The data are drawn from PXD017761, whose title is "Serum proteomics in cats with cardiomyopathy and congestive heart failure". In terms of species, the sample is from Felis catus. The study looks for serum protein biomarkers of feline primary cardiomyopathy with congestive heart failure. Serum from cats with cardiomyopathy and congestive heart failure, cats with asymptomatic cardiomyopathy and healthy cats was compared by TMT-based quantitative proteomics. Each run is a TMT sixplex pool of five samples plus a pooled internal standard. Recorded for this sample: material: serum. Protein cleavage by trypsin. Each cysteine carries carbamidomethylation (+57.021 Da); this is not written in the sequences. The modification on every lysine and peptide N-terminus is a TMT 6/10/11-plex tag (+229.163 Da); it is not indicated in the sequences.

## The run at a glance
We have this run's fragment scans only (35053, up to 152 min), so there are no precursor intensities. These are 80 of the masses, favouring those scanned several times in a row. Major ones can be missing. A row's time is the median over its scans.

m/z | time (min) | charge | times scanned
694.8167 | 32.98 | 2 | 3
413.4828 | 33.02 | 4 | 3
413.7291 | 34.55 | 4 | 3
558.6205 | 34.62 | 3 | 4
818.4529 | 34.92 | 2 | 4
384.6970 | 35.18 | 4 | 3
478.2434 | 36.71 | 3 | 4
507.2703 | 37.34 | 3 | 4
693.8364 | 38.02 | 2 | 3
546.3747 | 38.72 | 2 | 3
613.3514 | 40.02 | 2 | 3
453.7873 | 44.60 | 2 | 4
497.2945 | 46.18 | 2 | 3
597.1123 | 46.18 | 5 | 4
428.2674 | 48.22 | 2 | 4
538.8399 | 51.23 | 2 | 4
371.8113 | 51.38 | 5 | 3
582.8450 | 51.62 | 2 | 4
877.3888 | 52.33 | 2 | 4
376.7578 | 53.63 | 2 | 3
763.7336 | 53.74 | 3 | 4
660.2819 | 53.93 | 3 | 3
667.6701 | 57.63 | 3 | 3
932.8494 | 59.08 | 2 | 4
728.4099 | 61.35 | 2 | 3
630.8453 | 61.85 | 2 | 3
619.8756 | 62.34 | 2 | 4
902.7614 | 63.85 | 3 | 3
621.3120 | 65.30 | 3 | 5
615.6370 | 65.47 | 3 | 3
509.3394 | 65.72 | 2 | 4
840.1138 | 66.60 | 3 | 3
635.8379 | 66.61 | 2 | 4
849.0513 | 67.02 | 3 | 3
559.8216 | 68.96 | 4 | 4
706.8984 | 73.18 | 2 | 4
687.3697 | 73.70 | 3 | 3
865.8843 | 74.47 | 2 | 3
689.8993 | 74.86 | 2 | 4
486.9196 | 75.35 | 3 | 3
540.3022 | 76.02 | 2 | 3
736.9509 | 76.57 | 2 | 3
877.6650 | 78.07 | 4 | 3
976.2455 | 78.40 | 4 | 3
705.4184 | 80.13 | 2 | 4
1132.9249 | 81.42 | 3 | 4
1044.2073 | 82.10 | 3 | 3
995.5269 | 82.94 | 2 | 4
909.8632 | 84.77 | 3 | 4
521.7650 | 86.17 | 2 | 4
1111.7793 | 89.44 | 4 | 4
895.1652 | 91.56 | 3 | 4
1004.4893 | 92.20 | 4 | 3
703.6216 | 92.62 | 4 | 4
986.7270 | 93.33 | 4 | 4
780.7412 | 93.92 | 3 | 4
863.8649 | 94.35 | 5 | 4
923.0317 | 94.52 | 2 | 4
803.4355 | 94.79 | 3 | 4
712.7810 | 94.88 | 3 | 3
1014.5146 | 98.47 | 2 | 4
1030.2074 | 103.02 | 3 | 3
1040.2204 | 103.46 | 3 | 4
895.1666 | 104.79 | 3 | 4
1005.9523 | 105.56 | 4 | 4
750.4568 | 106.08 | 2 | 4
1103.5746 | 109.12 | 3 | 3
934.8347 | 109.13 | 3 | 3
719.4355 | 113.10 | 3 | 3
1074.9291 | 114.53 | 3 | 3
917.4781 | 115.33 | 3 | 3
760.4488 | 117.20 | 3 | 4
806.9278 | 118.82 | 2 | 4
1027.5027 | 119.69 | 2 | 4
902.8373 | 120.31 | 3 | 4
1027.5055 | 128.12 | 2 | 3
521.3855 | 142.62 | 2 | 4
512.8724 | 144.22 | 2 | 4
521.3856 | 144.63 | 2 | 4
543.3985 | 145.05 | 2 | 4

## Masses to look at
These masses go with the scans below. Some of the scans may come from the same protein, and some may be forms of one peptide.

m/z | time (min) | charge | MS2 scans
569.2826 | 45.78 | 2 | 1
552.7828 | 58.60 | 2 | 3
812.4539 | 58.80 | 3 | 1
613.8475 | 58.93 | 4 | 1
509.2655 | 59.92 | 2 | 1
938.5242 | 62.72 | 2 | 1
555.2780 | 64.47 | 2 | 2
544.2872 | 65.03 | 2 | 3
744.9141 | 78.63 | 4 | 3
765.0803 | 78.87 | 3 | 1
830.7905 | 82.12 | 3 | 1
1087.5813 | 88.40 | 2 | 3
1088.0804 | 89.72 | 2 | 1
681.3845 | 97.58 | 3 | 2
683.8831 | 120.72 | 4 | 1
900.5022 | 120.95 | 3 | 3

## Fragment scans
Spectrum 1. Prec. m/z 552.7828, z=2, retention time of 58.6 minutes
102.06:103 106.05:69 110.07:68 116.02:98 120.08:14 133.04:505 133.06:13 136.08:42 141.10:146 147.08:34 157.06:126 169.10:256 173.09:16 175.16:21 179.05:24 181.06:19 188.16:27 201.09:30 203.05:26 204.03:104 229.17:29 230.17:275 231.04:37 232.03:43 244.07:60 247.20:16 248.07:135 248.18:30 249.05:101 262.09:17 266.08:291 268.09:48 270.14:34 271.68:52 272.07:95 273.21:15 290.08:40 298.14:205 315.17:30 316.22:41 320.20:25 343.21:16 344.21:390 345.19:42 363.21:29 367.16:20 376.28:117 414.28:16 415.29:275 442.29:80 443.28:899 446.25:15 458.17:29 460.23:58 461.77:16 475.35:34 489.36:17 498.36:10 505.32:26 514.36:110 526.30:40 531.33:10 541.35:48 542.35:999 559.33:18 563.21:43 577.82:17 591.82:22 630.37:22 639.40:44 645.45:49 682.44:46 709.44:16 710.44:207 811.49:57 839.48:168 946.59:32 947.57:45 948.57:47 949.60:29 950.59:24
Matched peaks:
* 106.05 = y1 +S
* 266.08 = y2 +C
* 563.21 = y5 +PAE
* 344.21 = b1 +N
* 443.28 = b2 +V
* 542.35 = b3 +V
* 639.40 = b4 +P
* 710.44 = b5 +A
* 839.48 = b6 +E
* 248.07 = y2-H2O
* 316.22 = a1
* 415.29 = a2
* 514.36 = a3
* 682.44 = a5
* 811.49 = a6
* 141.10 = int. PA-CO
* 169.10 = int. PA
* 173.09 = int. AE-CO
* 201.09 = int. AE
* 262.09 = int. EC-CO
* 272.07 = int. EC-H2O
* 290.08 = int. EC
* 298.14 = int. PAE
* 458.17 = int. PAEC
* 102.06 = E immonium
* 133.04 = C(cam) immonium
* 230.17 = cleaved tag
Candidate sequences:
  NVVPAECS (99%)
Source protein: a variant or close relative of Ig-like domain-containing protein (A0ABI7XR57)

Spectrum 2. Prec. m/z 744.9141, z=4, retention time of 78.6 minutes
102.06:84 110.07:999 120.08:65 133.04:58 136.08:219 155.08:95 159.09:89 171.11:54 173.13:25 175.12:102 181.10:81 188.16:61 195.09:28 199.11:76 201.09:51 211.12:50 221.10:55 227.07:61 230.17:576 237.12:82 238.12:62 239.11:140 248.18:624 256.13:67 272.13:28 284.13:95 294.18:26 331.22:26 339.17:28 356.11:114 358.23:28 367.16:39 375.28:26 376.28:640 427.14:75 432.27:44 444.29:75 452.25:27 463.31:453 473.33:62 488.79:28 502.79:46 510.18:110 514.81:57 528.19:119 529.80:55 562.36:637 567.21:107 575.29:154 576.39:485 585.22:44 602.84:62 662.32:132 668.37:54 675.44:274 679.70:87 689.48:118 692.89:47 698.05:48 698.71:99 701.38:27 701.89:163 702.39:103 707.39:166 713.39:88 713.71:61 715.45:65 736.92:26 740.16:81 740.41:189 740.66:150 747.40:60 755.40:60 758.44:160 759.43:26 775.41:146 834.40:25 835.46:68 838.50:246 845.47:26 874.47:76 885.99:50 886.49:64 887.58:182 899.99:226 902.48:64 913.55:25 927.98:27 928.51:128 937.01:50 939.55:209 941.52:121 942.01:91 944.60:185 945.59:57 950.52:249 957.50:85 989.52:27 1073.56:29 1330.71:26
Matched peaks:
* 376.28 = y1 +K
* 562.36 = y2 +W
* 358.23 = b1 +Q
* 668.37 = b8(2+)
* 755.40 = b10(2+) +SS
* 927.98 = b13-H2O(2+)
* 136.08 = Y immonium
* 159.09 = W immonium
* 230.17 = cleaved tag
Candidate sequences:
  QSNNKYAASSYLSLSPNQWK at M+3 (20%)
  QSNNKYAASSYLSLSPNQ(+0.98)WK at M+2 (15%)
  QSNNKYAASSYLSLSPN(+0.98)QWK at M+2 (15%)
Source protein: a variant or close relative of Ig-like domain-containing protein (A0ABI7XR57), if the peptide is right

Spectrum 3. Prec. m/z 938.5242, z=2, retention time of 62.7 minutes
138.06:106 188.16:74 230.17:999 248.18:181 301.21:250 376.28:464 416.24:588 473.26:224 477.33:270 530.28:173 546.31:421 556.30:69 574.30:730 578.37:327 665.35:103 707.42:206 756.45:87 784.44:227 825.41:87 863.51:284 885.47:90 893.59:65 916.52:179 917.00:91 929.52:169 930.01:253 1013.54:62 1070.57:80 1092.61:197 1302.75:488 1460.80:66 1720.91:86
Matched peaks:
* 376.28 = y1 +K
* 477.33 = y2 +T
* 578.37 = y3 +T
* 707.42 = y4 +E
* 863.51 = y6 +GV
* 1092.61 = y8 +TQ
* 1302.75 = y10 +PI
* 1460.80 = y12 +GT
* 301.21 = b1 +A
* 416.24 = b2 +D
* 473.26 = b3 +G
* 574.30 = b4 +T
* 784.44 = b6 +PI
* 885.47 = b7 +T
* 1013.54 = b8 +Q
* 1070.57 = b9 +G
* 556.30 = b4-H2O
* 546.31 = a4
* 929.52 = parent-H2O(2+)
* 930.01 = parent-NH3(2+)
* 230.17 = cleaved tag
Candidate sequences:
  ADGTPITQGVETTK (99%)
Source protein: a variant or close relative of Ig-like domain-containing protein (A0ABI7XR57)

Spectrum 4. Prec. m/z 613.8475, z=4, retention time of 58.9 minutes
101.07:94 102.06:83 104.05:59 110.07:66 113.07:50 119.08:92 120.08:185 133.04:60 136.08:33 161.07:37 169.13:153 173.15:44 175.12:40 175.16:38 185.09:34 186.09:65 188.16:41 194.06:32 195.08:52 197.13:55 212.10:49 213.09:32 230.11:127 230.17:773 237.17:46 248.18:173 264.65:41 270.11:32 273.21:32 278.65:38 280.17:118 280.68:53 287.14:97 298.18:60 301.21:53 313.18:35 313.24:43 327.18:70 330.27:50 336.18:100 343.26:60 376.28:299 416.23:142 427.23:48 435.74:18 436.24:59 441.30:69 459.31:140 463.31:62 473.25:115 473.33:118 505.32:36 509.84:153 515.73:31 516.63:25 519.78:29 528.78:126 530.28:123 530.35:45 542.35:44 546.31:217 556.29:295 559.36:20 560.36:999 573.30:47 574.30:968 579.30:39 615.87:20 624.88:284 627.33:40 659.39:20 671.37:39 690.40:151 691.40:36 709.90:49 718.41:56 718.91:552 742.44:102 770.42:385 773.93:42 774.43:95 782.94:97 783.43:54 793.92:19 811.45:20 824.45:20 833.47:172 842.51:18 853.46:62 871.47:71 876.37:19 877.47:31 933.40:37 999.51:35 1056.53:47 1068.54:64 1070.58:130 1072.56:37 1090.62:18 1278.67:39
Matched peaks:
* 376.28 = y1 +K
* 463.31 = y2 +S
* 560.36 = y3 +P
* 280.68 = y3(2+)
* 459.31 = y4(2+) +K
* 509.84 = y5(2+) +T
* 624.88 = y7(2+) +ET
* 301.21 = b1 +A
* 416.23 = b2 +D
* 473.25 = b3 +G
* 574.30 = b4 +T
* 770.42 = b6 +PV
* 871.47 = b7 +T
* 542.35 = y3-H2O
* 615.87 = y7-H2O(2+)
* 556.29 = b4-H2O
* 853.46 = b7-H2O
* 273.21 = a1
* 546.31 = a4
* 169.13 = int. PV-CO
* 185.09 = int. PS
* 186.09 = int. QG
* 197.13 = int. PV
* 212.10 = int. TQ-H2O
* 230.11 = int. TQ
* 280.17 = int. TPV-H2O
* 287.14 = int. TQG
* 298.18 = int. TPV
* 101.07 = Q immonium
* 102.06 = E immonium
* 104.05 = M immonium
* 230.17 = cleaved tag
Candidate sequences:
  ADGTPVTQGM(+15.99)ETTKPSK at M+1 (90%)
Source protein: a variant or close relative of Ig-like domain-containing protein (A0ABI7XR57)

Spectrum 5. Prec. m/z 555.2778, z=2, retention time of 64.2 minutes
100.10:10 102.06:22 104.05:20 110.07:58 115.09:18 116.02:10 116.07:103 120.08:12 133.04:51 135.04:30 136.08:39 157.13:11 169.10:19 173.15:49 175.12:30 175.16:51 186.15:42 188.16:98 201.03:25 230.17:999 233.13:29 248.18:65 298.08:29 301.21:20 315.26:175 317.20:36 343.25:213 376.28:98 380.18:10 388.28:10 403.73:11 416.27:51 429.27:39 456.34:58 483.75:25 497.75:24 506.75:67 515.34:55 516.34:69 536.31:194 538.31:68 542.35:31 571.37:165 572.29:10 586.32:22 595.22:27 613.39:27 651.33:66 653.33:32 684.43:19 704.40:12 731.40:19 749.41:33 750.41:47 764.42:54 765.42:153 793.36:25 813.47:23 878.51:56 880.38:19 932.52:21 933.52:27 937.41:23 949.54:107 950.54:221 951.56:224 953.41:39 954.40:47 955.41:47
Matched peaks: none made
Candidate sequences: no peptide assigned

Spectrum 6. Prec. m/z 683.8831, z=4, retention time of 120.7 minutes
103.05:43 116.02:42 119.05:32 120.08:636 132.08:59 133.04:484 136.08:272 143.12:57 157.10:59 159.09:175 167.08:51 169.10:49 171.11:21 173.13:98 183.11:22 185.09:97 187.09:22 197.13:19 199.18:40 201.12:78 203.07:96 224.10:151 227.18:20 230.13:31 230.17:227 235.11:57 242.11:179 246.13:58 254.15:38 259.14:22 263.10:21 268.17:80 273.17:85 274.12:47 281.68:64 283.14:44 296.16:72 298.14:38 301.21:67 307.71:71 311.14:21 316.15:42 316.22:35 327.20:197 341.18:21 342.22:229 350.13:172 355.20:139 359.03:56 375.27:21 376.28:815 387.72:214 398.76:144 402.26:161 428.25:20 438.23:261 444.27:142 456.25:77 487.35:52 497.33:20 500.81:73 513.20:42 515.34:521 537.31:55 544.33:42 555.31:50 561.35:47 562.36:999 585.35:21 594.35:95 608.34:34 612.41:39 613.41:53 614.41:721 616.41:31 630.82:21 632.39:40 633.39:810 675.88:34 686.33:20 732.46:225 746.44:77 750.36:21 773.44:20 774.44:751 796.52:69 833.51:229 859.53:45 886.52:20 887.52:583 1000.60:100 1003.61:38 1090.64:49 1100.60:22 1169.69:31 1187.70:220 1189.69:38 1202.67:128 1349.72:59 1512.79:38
Matched peaks:
* 376.28 = y1 +K
* 562.36 = y2 +W
* 281.68 = y2(2+)
* 633.39 = y3 +A
* 732.46 = y4 +V
* 833.51 = y5 +T
* 301.21 = b1 +A
* 402.26 = b2 +T
* 515.34 = b3 +L
* 614.41 = b4 +V
* 774.44 = b5 +C
* 887.52 = b6 +L
* 1000.60 = b7 +I
* 1202.67 = b9 +SD
* 1349.72 = b10 +F
* 1512.79 = b11 +Y
* 273.17 = y2-NH3(2+)
* 497.33 = b3-H2O
* 487.35 = a3
* 746.44 = a5
* 859.53 = a6
* 143.12 = int. VA-CO
* 157.10 = int. PS-CO
* 167.08 = int. PS-H2O
* 171.11 = int. VA
* 173.13 = int. IS-CO
* 183.11 = int. IS-H2O
* 185.09 = int. PS
* 199.18 = int. LI-CO
* 201.12 = int. IS
* 203.07 = int. SD
* 227.18 = int. LI
* 235.11 = int. DF-CO
* 246.13 = int. CL-CO
* 263.10 = int. DF
* 274.12 = int. CL
* 283.14 = int. FY-CO
* 298.14 = int. ISD-H2O
* 311.14 = int. FY
* 316.15 = int. ISD
* 350.13 = int. SDF
* 513.20 = int. SDFY
* 120.08 = F immonium
* 133.04 = C(cam) immonium
* 136.08 = Y immonium
* 159.09 = W immonium
* 230.17 = cleaved tag
Candidate sequences:
  ATLVCLISDFYPSSLTVAWK at M+3 (99%)
Source protein: a variant or close relative of Ig-like domain-containing protein (A0ABI7XR57)

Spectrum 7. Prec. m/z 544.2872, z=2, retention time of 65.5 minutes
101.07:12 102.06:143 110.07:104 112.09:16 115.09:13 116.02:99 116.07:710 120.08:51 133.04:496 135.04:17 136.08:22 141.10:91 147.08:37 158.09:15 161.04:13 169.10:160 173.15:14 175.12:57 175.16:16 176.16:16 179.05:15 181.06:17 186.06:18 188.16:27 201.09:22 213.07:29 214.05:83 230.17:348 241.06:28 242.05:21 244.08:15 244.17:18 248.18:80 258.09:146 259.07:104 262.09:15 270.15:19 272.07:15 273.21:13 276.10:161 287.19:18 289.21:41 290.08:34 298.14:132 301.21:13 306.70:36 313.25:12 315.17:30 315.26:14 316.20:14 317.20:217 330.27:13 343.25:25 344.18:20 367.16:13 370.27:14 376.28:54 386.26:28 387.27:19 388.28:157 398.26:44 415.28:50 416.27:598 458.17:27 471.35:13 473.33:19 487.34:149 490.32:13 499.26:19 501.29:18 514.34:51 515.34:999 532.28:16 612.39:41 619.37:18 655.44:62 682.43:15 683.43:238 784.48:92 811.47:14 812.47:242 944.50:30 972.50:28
Matched peaks:
* 116.07 = y1 +P
* 276.10 = y2 +C
* 317.20 = b1 +S
* 416.27 = b2 +V
* 515.34 = b3 +V
* 612.39 = b4 +P
* 683.43 = b5 +A
* 812.47 = b6 +E
* 972.50 = b7 +C
* 258.09 = y2-H2O
* 458.17 = y4-H2O
* 398.26 = b2-H2O
* 289.21 = a1
* 388.28 = a2
* 487.34 = a3
* 655.44 = a5
* 784.48 = a6
* 141.10 = int. PA-CO
* 169.10 = int. PA
* 201.09 = int. AE
* 262.09 = int. EC-CO
* 272.07 = int. EC-H2O
* 290.08 = int. EC
* 298.14 = int. PAE
* 102.06 = E immonium
* 133.04 = C(cam) immonium
* 230.17 = cleaved tag
Candidate sequences:
  SVVPAECP (99%)
Source protein: a variant or close relative of Ig-like domain-containing protein (A0ABI7XR57)

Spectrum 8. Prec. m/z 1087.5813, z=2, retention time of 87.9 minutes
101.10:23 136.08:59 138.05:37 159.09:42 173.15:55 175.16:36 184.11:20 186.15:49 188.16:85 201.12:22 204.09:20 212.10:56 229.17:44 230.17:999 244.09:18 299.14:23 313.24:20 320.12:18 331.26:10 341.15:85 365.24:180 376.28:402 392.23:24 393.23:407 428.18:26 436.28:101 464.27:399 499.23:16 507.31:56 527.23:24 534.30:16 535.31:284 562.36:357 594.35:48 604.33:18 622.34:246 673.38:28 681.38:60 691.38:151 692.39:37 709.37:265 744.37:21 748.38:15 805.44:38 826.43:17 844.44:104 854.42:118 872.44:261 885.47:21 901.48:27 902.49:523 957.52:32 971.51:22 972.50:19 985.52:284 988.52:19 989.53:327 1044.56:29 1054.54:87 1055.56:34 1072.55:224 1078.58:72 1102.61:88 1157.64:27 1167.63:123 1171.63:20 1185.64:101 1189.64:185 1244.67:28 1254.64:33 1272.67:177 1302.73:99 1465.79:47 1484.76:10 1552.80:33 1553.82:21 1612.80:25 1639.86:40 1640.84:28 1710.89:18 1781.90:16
Matched peaks:
* 376.28 = y1 +K
* 562.36 = y2 +W
* 805.44 = y4 +NE
* 902.49 = y5 +P
* 989.53 = y6 +S
* 1102.61 = y7 +L
* 1189.64 = y8 +S
* 1302.73 = y9 +L
* 1465.79 = y10 +Y
* 1639.86 = y12 +SS
* 1710.89 = y13 +A
* 393.23 = b1 +Y
* 464.27 = b2 +A
* 535.31 = b3 +A
* 622.34 = b4 +S
* 709.37 = b5 +S
* 872.44 = b6 +Y
* 985.52 = b7 +L
* 1072.55 = b8 +S
* 1185.64 = b9 +L
* 1272.67 = b10 +S
* 1612.80 = b13 +PNE
* 885.47 = y5-NH3
* 971.51 = y6-H2O
* 972.50 = y6-NH3
* 1171.63 = y8-H2O
* 604.33 = b4-H2O
* 854.42 = b6-H2O
* 1054.54 = b8-H2O
* 1167.63 = b9-H2O
* 365.24 = a1
* 436.28 = a2
* 507.31 = a3
* 594.35 = a4
* 681.38 = a5
* 844.44 = a6
* 1044.56 = a8
* 1157.64 = a9
* 1244.67 = a10
* 1078.58 = parent-H2O(2+)
* 184.11 = int. PN-CO
* 201.12 = int. LS
* 212.10 = int. PN
* 244.09 = int. NE
* 299.14 = int. SPN
* 341.15 = int. PNE
* 428.18 = int. SPNE
* 527.23 = int. PNEW
* 136.08 = Y immonium
* 159.09 = W immonium
* 230.17 = cleaved tag
Candidate sequences:
  YAASSYLSLSPNEWK (99%)
Source protein: Ig-like domain-containing protein (A0ABI7XR57)

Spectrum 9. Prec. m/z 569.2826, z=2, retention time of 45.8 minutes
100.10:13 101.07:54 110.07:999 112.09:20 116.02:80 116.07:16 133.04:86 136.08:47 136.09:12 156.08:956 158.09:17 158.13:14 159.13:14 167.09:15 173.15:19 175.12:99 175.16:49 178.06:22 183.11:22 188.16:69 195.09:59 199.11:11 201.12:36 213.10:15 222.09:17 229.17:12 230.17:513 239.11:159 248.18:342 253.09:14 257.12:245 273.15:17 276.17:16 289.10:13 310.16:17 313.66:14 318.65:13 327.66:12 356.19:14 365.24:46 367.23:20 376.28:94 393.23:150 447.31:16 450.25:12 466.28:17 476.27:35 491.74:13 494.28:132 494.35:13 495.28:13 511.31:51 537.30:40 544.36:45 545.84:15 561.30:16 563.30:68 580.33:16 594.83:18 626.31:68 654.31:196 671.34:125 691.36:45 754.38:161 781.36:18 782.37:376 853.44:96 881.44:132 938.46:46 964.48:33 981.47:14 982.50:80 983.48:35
Matched peaks:
* 156.08 = y1 +H
* 257.12 = y2 +T
* 356.19 = y3 +V
* 393.23 = b1 +Y
* 494.28 = b2 +T
* 654.31 = b3 +C
* 782.37 = b4 +Q
* 881.44 = b5 +V
* 239.11 = y2-H2O
* 476.27 = b2-H2O
* 964.48 = b6-H2O
* 365.24 = a1
* 466.28 = a2
* 626.31 = a3
* 754.38 = a4
* 853.44 = a5
* 183.11 = int. VT-H2O
* 201.12 = int. VT
* 289.10 = int. CQ
* 101.07 = Q immonium
* 110.07 = H immonium
* 133.04 = C(cam) immonium
* 136.08 = Y immonium
* 230.17 = cleaved tag
Candidate sequences:
  YTCQVTH (98%)
Source protein: a variant or close relative of Ig-like domain-containing protein (A0ABI7XR57)

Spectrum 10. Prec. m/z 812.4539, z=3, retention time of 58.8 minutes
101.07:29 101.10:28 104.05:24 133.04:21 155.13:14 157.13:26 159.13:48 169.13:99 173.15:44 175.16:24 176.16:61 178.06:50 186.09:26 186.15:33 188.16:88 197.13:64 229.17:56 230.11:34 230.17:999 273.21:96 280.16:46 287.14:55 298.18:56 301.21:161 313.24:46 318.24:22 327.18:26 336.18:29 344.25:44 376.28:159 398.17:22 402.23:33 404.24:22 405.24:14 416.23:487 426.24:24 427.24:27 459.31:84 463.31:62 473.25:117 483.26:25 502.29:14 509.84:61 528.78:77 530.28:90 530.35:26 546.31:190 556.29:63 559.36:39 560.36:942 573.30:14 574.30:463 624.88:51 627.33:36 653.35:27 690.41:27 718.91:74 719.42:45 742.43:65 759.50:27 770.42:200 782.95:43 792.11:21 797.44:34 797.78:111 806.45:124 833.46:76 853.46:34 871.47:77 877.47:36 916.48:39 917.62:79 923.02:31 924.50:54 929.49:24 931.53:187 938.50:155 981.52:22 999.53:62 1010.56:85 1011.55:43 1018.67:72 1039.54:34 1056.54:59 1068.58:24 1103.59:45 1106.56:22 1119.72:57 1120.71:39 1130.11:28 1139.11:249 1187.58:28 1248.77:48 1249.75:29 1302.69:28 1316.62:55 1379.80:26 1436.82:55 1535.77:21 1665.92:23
Matched peaks:
* 376.28 = y1 +K
* 463.31 = y2 +S
* 560.36 = y3 +P
* 917.62 = y4 +K
* 459.31 = y4(2+)
* 1018.67 = y5 +T
* 509.84 = y5(2+)
* 1119.72 = y6 +T
* 1248.77 = y7 +E
* 624.88 = y7(2+)
* 1379.80 = y8 +M
* 690.41 = y8(2+)
* 1436.82 = y9 +G
* 718.91 = y9(2+)
* 782.95 = y10(2+) +Q
* 1665.92 = y11 +T
* 833.46 = y11(2+)
* 931.53 = y13(2+) +PV
* 1010.56 = y15(2+) +GT
* 301.21 = b1 +A
* 416.23 = b2 +D
* 473.25 = b3 +G
* 574.30 = b4 +T
* 770.42 = b6 +PV
* 871.47 = b7 +T
* 999.53 = b8 +Q
* 1056.54 = b9 +G
* 1187.58 = b10 +M
* 1316.62 = b11 +E
* 938.50 = b14(2+) +TTK
* 923.02 = y13-NH3(2+)
* 556.29 = b4-H2O
* 653.35 = b5-H2O
* 853.46 = b7-H2O
* 981.52 = b8-H2O
* 1039.54 = b9-NH3
* 929.49 = b14-H2O(2+)
* 273.21 = a1
* 546.31 = a4
* 742.43 = a6
* 806.45 = parent-H2O(3+)
* 169.13 = int. PV-CO
* 186.09 = int. QG
* 197.13 = int. PV
* 230.11 = int. TQ
* 280.16 = int. TPV-H2O
* 287.14 = int. TQG
* 298.18 = int. TPV
* 426.24 = int. PVTQ
* 483.26 = int. PVTQG
* 101.07 = Q immonium
* 104.05 = M immonium
* 230.17 = cleaved tag
Candidate sequences:
  ADGTPVTQGMETTKPSK (99%)
Source protein: a variant or close relative of Ig-like domain-containing protein (A0ABI7XR57)

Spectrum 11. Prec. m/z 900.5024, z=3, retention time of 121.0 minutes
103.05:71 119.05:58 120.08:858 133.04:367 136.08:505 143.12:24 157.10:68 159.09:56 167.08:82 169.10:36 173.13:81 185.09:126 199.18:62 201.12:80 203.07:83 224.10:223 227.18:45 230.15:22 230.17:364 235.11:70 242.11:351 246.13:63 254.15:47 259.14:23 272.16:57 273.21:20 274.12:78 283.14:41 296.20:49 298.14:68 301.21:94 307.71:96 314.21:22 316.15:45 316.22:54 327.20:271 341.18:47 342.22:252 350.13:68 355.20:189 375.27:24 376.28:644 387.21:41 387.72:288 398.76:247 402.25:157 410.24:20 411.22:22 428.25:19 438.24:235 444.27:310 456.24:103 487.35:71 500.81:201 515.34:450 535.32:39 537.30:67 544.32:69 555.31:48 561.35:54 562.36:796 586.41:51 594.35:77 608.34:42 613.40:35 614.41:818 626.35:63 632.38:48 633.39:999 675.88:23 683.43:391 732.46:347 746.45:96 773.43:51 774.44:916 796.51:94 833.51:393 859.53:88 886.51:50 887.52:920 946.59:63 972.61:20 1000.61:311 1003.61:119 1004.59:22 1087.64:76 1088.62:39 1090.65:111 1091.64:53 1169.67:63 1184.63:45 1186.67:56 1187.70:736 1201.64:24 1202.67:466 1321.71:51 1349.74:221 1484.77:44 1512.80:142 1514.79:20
Matched peaks:
* 376.28 = y1 +K
* 562.36 = y2 +W
* 633.39 = y3 +A
* 732.46 = y4 +V
* 833.51 = y5 +T
* 946.59 = y6 +L
* 1003.61 = y7 +G
* 1090.65 = y8 +S
* 1187.70 = y9 +P
* 594.35 = y9(2+)
* 675.88 = y10(2+) +Y
* 301.21 = b1 +A
* 402.25 = b2 +T
* 515.34 = b3 +L
* 614.41 = b4 +V
* 774.44 = b5 +C
* 887.52 = b6 +L
* 1000.61 = b7 +I
* 1087.64 = b8 +S
* 1202.67 = b9 +D
* 1349.74 = b10 +F
* 1512.80 = b11 +Y
* 273.21 = a1
* 487.35 = a3
* 586.41 = a4
* 746.45 = a5
* 859.53 = a6
* 972.61 = a7
* 157.10 = int. PS-CO
* 167.08 = int. PS-H2O
* 173.13 = int. IS-CO
* 185.09 = int. PS
* 199.18 = int. LI-CO
* 201.12 = int. IS
* 203.07 = int. SD
* 224.10 = int. PSG-H2O
* 227.18 = int. LI
* 242.11 = int. PSG
* 246.13 = int. CL-CO
* 254.15 = int. GLT-H2O
* 272.16 = int. GLT
* 274.12 = int. CL
* 296.20 = int. TLV-H2O
* 298.14 = int. ISD-H2O
* 314.21 = int. TLV
* 316.15 = int. ISD
* 350.13 = int. SDF
* 355.20 = int. PSGL
* 387.21 = int. CLI
* 456.24 = int. PSGLT
* 555.31 = int. PSGLTV
* 120.08 = F immonium
* 133.04 = C(cam) immonium
* 136.08 = Y immonium
* 159.09 = W immonium
* 230.17 = cleaved tag
Candidate sequences:
  ATLVCLISDFYPSGLTVAWK (99%)
Source protein: Ig-like domain-containing protein (A0ABI7XR57)

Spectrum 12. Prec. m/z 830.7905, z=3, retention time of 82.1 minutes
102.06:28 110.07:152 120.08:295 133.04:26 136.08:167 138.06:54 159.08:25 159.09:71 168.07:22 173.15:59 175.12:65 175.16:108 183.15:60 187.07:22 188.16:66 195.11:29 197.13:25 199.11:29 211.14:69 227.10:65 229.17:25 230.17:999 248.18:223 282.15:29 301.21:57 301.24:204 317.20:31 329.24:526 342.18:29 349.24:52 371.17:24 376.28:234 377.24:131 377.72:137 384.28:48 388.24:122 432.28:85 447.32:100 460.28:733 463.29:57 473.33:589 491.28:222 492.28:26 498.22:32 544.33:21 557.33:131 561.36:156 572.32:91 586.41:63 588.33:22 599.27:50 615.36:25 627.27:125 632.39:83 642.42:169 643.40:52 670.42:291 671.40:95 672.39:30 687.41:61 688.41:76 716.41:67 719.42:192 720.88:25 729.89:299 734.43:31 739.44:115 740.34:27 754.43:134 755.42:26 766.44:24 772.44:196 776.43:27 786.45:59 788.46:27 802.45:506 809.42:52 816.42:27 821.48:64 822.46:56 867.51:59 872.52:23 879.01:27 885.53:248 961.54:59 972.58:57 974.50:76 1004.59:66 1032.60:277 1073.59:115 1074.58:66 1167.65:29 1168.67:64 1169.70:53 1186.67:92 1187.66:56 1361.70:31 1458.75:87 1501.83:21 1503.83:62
Matched peaks:
* 447.32 = y2 +KA
* 561.36 = y3 +N
* 632.39 = y4 +A
* 719.42 = y5 +S
* 961.54 = y7 +EL
* 1361.70 = y11
* 1458.75 = y12 +P
* 729.89 = y12(2+)
* 317.20 = b1 +S
* 388.24 = b2 +A
* 572.32 = b4 +PS
* 671.40 = b5 +V
* 772.44 = b6 +T
* 885.53 = b7 +L
* 1032.60 = b8 +F
* 544.33 = y3-NH3
* 615.36 = y4-NH3
* 720.88 = y12-H2O(2+)
* 754.43 = b6-H2O
* 867.51 = b7-H2O
* 643.40 = a5
* 282.15 = int. PPS
* 342.18 = int. FPP
* 498.22 = int. PPSSE
* 627.27 = int. PPSSEE
* 102.06 = E immonium
* 120.08 = F immonium
* 230.17 = cleaved tag
Candidate sequences:
  SAPSVTLFPPSSEELSANKA (99%)
Source protein: a variant or close relative of Ig-like domain-containing protein (A0ABI7XR57)

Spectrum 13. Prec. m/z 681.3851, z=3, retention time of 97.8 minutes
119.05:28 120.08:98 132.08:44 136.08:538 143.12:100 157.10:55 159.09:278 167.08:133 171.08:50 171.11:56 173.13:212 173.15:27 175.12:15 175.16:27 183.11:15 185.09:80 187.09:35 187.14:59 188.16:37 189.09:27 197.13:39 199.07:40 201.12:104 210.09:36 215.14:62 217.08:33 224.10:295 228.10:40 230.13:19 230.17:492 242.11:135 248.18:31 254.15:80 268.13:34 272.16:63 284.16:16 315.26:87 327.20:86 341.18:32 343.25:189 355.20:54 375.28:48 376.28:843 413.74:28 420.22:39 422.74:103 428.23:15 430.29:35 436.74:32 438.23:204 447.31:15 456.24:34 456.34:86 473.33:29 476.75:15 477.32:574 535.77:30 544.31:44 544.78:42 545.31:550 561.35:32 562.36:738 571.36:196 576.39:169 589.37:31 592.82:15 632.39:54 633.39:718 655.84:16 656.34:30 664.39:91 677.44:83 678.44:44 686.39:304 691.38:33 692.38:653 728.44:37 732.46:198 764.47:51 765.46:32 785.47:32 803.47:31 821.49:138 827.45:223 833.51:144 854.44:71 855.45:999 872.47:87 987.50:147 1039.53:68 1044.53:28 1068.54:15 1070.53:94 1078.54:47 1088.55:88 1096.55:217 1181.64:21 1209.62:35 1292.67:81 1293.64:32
Against scan 11, the neutral mass is about 657.35 Da lighter. Recurring here: that scan's y1, y2, y3, y4 and y5. Moved by the same mass: scan 11's b7 to 343.25 (b1 here), b8 to 430.29 (b2 here), b9 to 545.31 (b3 here), b10 to 692.38 (b4 here), b11 to 855.45 (b5 here).
Matched peaks:
* 376.28 = y1 +K
* 562.36 = y2 +W
* 633.39 = y3 +A
* 732.46 = y4 +V
* 833.51 = y5 +T
* 343.25 = b1 +I
* 430.29 = b2 +S
* 545.31 = b3 +D
* 692.38 = b4 +F
* 855.45 = b5 +Y
* 1039.53 = b7 +PS
* 1096.55 = b8 +G
* 1078.54 = b8-H2O
* 1292.67 = b10-H2O
* 315.26 = a1
* 664.39 = a4
* 827.45 = a5
* 143.12 = int. GL-CO
* 157.10 = int. PS-CO
* 167.08 = int. PS-H2O
* 171.11 = int. GL
* 173.13 = int. TV-CO
* 183.11 = int. TV-H2O
* 185.09 = int. PS
* 187.14 = int. LT-CO
* 197.13 = int. LT-H2O
* 201.12 = int. TV
* 215.14 = int. LT
* 224.10 = int. PSG-H2O
* 242.11 = int. PSG
* 254.15 = int. GLT-H2O
* 272.16 = int. GLT
* 355.20 = int. PSGL
* 456.24 = int. PSGLT
* 120.08 = F immonium
* 136.08 = Y immonium
* 159.09 = W immonium
* 230.17 = cleaved tag
Candidate sequences:
  ISDFYPSGLTVAWK (99%)
Source protein: Ig-like domain-containing protein (A0ABI7XR57)

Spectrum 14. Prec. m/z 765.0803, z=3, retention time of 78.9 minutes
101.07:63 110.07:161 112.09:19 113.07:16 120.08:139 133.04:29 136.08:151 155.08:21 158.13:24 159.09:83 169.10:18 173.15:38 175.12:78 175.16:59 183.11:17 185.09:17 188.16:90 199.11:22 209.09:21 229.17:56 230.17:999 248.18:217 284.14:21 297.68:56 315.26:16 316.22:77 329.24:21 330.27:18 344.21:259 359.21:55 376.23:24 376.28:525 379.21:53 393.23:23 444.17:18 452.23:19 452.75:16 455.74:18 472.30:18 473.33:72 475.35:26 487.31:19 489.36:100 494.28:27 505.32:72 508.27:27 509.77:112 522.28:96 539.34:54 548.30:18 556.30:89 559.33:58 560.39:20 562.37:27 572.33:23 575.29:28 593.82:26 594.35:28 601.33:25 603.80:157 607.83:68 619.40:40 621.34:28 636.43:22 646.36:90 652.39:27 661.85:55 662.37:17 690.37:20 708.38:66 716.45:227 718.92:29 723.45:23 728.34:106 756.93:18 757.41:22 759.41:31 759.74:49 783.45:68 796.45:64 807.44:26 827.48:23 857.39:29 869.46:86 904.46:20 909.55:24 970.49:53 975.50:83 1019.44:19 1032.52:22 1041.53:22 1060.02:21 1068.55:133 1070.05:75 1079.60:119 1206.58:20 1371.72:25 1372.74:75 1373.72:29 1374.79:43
Matched peaks:
* 376.28 = y1 +K
* 489.36 = y2 +I
* 636.43 = y3 +F
* 796.45 = y4 +C
* 1079.60 = y6 +PW
* 718.92 = y7(2+) +K
* 783.45 = y8(2+) +E
* 869.46 = y10(2+) +GD
* 975.50 = y12(2+) +PD
* 344.21 = b1 +N
* 556.30 = b3 +PD
* 728.34 = b5 +GD
* 857.39 = b6 +E
* 607.83 = b7(2+) +K
* 619.40 = y3-NH3
* 316.22 = a1
* 759.41 = parent-NH3(3+)
* 444.17 = int. PWC
* 120.08 = F immonium
* 133.04 = C(cam) immonium
* 159.09 = W immonium
* 230.17 = cleaved tag
* 759.74 = parent-NH3(3+)+i
Candidate sequences:
  NPDGDEKPWCFIK (99%)
Source protein: Hyaluronan binding protein 2 (HABP2, A0ABI7W268)

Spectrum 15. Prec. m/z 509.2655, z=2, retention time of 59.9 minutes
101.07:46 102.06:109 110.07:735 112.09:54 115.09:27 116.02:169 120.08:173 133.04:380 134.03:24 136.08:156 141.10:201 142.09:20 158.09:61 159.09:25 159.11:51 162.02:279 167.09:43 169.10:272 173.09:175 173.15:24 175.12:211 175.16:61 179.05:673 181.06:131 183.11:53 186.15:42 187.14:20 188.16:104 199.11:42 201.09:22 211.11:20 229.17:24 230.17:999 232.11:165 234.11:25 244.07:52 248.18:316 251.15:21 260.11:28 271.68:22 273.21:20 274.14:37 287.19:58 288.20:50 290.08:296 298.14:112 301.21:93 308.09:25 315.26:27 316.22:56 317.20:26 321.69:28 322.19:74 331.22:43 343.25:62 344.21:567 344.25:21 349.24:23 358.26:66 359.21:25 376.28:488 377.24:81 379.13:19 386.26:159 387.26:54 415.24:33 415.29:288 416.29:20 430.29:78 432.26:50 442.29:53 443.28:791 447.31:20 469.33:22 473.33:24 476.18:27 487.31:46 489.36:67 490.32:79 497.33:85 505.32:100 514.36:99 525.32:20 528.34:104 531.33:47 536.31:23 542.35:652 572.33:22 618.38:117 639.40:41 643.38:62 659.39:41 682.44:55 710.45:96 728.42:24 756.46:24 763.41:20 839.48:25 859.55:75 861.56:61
Against scan 1, this peptide measures about 87.03 Da lighter. Recurring here: scan 1's b1, b2, b3, b4, b5 and b6. Shifted by that mass: that scan's y2 to 179.05 (y1 here), y5 to 476.18 (y4 here).
Matched peaks:
* 179.05 = y1 +C
* 308.09 = y2 +E
* 379.13 = y3 +A
* 476.18 = y4 +P
* 344.21 = b1 +N
* 443.28 = b2 +V
* 542.35 = b3 +V
* 639.40 = b4 +P
* 710.45 = b5 +A
* 839.48 = b6 +E
* 290.08 = y2-H2O
* 316.22 = a1
* 415.29 = a2
* 514.36 = a3
* 682.44 = a5
* 298.14 = int. PAE
* 102.06 = E immonium
* 133.04 = C(cam) immonium
* 230.17 = cleaved tag
Candidate sequences:
  NVVPAEC (98%)
Source protein: a variant or close relative of Ig-like domain-containing protein (A0ABI7XR57)

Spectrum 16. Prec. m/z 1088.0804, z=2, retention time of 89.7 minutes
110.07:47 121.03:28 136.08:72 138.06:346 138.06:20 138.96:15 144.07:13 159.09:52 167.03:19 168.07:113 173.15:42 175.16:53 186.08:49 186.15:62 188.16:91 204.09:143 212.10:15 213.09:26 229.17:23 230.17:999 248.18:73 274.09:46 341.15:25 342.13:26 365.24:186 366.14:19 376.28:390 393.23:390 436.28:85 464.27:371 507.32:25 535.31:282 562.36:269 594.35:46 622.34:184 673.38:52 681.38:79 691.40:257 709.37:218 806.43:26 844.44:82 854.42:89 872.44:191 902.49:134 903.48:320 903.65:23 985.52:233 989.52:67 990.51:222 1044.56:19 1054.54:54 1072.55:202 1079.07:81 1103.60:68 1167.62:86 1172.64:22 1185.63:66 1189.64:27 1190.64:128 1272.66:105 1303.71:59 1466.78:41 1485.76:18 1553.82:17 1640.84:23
Relative to scan 8, this peptide measures about 1.00 Da heavier. Recurring here: scan 8's b5, b6, b7, b8, b9, b10, y1 and y2. Shifted by that mass: that scan's y4 to 806.43, y5 to 903.48, y6 to 990.51, y7 to 1103.60, y9 to 1303.71.
Matched peaks:
* 376.28 = y1 +K
* 562.36 = y2 +W
* 691.40 = y3 +E
* 806.43 = y4 +N(+0.98)
* 903.48 = y5 +P
* 990.51 = y6 +S
* 1103.60 = y7 +L
* 1303.71 = y9 +LS
* 1466.78 = y10 +Y
* 1553.82 = y11 +S
* 1640.84 = y12 +S
* 393.23 = b1 +Y
* 464.27 = b2 +A
* 535.31 = b3 +A
* 622.34 = b4 +S
* 709.37 = b5 +S
* 872.44 = b6 +Y
* 985.52 = b7 +L
* 1072.55 = b8 +S
* 1185.63 = b9 +L
* 1272.66 = b10 +S
* 673.38 = y3-H2O
* 854.42 = b6-H2O
* 1054.54 = b8-H2O
* 1167.62 = b9-H2O
* 365.24 = a1
* 436.28 = a2
* 507.32 = a3
* 681.38 = a5
* 844.44 = a6
* 1044.56 = a8
* 1079.07 = parent-H2O(2+)
* 213.09 = int. PN(+0.98)
* 342.13 = int. PN(+0.98)E
* 136.08 = Y immonium
* 159.09 = W immonium
* 230.17 = cleaved tag
Candidate sequences:
  YAASSYLSLSPN(+0.98)EWK (99%)
Source protein: Ig-like domain-containing protein (A0ABI7XR57)

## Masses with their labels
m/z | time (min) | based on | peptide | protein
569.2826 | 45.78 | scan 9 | YTCQVTH | a variant or close relative of Ig-like domain-containing protein (A0ABI7XR57)
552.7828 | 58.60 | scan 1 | NVVPAECS | a variant or close relative of Ig-like domain-containing protein (A0ABI7XR57)
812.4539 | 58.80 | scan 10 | ADGTPVTQGMETTKPSK | a variant or close relative of Ig-like domain-containing protein (A0ABI7XR57)
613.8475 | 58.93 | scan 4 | ADGTPVTQGM(+15.99)ETTKPSK at M+1 | a variant or close relative of Ig-like domain-containing protein (A0ABI7XR57)
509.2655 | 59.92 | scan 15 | NVVPAEC | a variant or close relative of Ig-like domain-containing protein (A0ABI7XR57)
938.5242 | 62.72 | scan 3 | ADGTPITQGVETTK | a variant or close relative of Ig-like domain-containing protein (A0ABI7XR57)
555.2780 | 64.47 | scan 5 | unknown | -
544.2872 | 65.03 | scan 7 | SVVPAECP | a variant or close relative of Ig-like domain-containing protein (A0ABI7XR57)
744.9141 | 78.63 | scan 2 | QSNNKYAASSYLSLSPNQWK at M+3 (only a guess) | a variant or close relative of Ig-like domain-containing protein (A0ABI7XR57), if the peptide is right
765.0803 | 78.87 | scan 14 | NPDGDEKPWCFIK | HABP2
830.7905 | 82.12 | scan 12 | SAPSVTLFPPSSEELSANKA | a variant or close relative of Ig-like domain-containing protein (A0ABI7XR57)
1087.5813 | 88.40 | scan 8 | YAASSYLSLSPNEWK | Ig-like domain-containing protein (A0ABI7XR57)
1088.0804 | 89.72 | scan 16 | YAASSYLSLSPN(+0.98)EWK | Ig-like domain-containing protein (A0ABI7XR57)
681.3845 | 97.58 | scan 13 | ISDFYPSGLTVAWK | Ig-like domain-containing protein (A0ABI7XR57)
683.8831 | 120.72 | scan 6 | ATLVCLISDFYPSSLTVAWK at M+3 | a variant or close relative of Ig-like domain-containing protein (A0ABI7XR57)
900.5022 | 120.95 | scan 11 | ATLVCLISDFYPSGLTVAWK | Ig-like domain-containing protein (A0ABI7XR57)

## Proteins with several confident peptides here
- Scans 1, 3, 4, 6, 7, 8, 9, 10, 11, 12, 13, 15 and 16: 11 peptides of Ig-like domain-containing protein (A0ABI7XR57) or of its close relatives. Scan 2 may belong here too.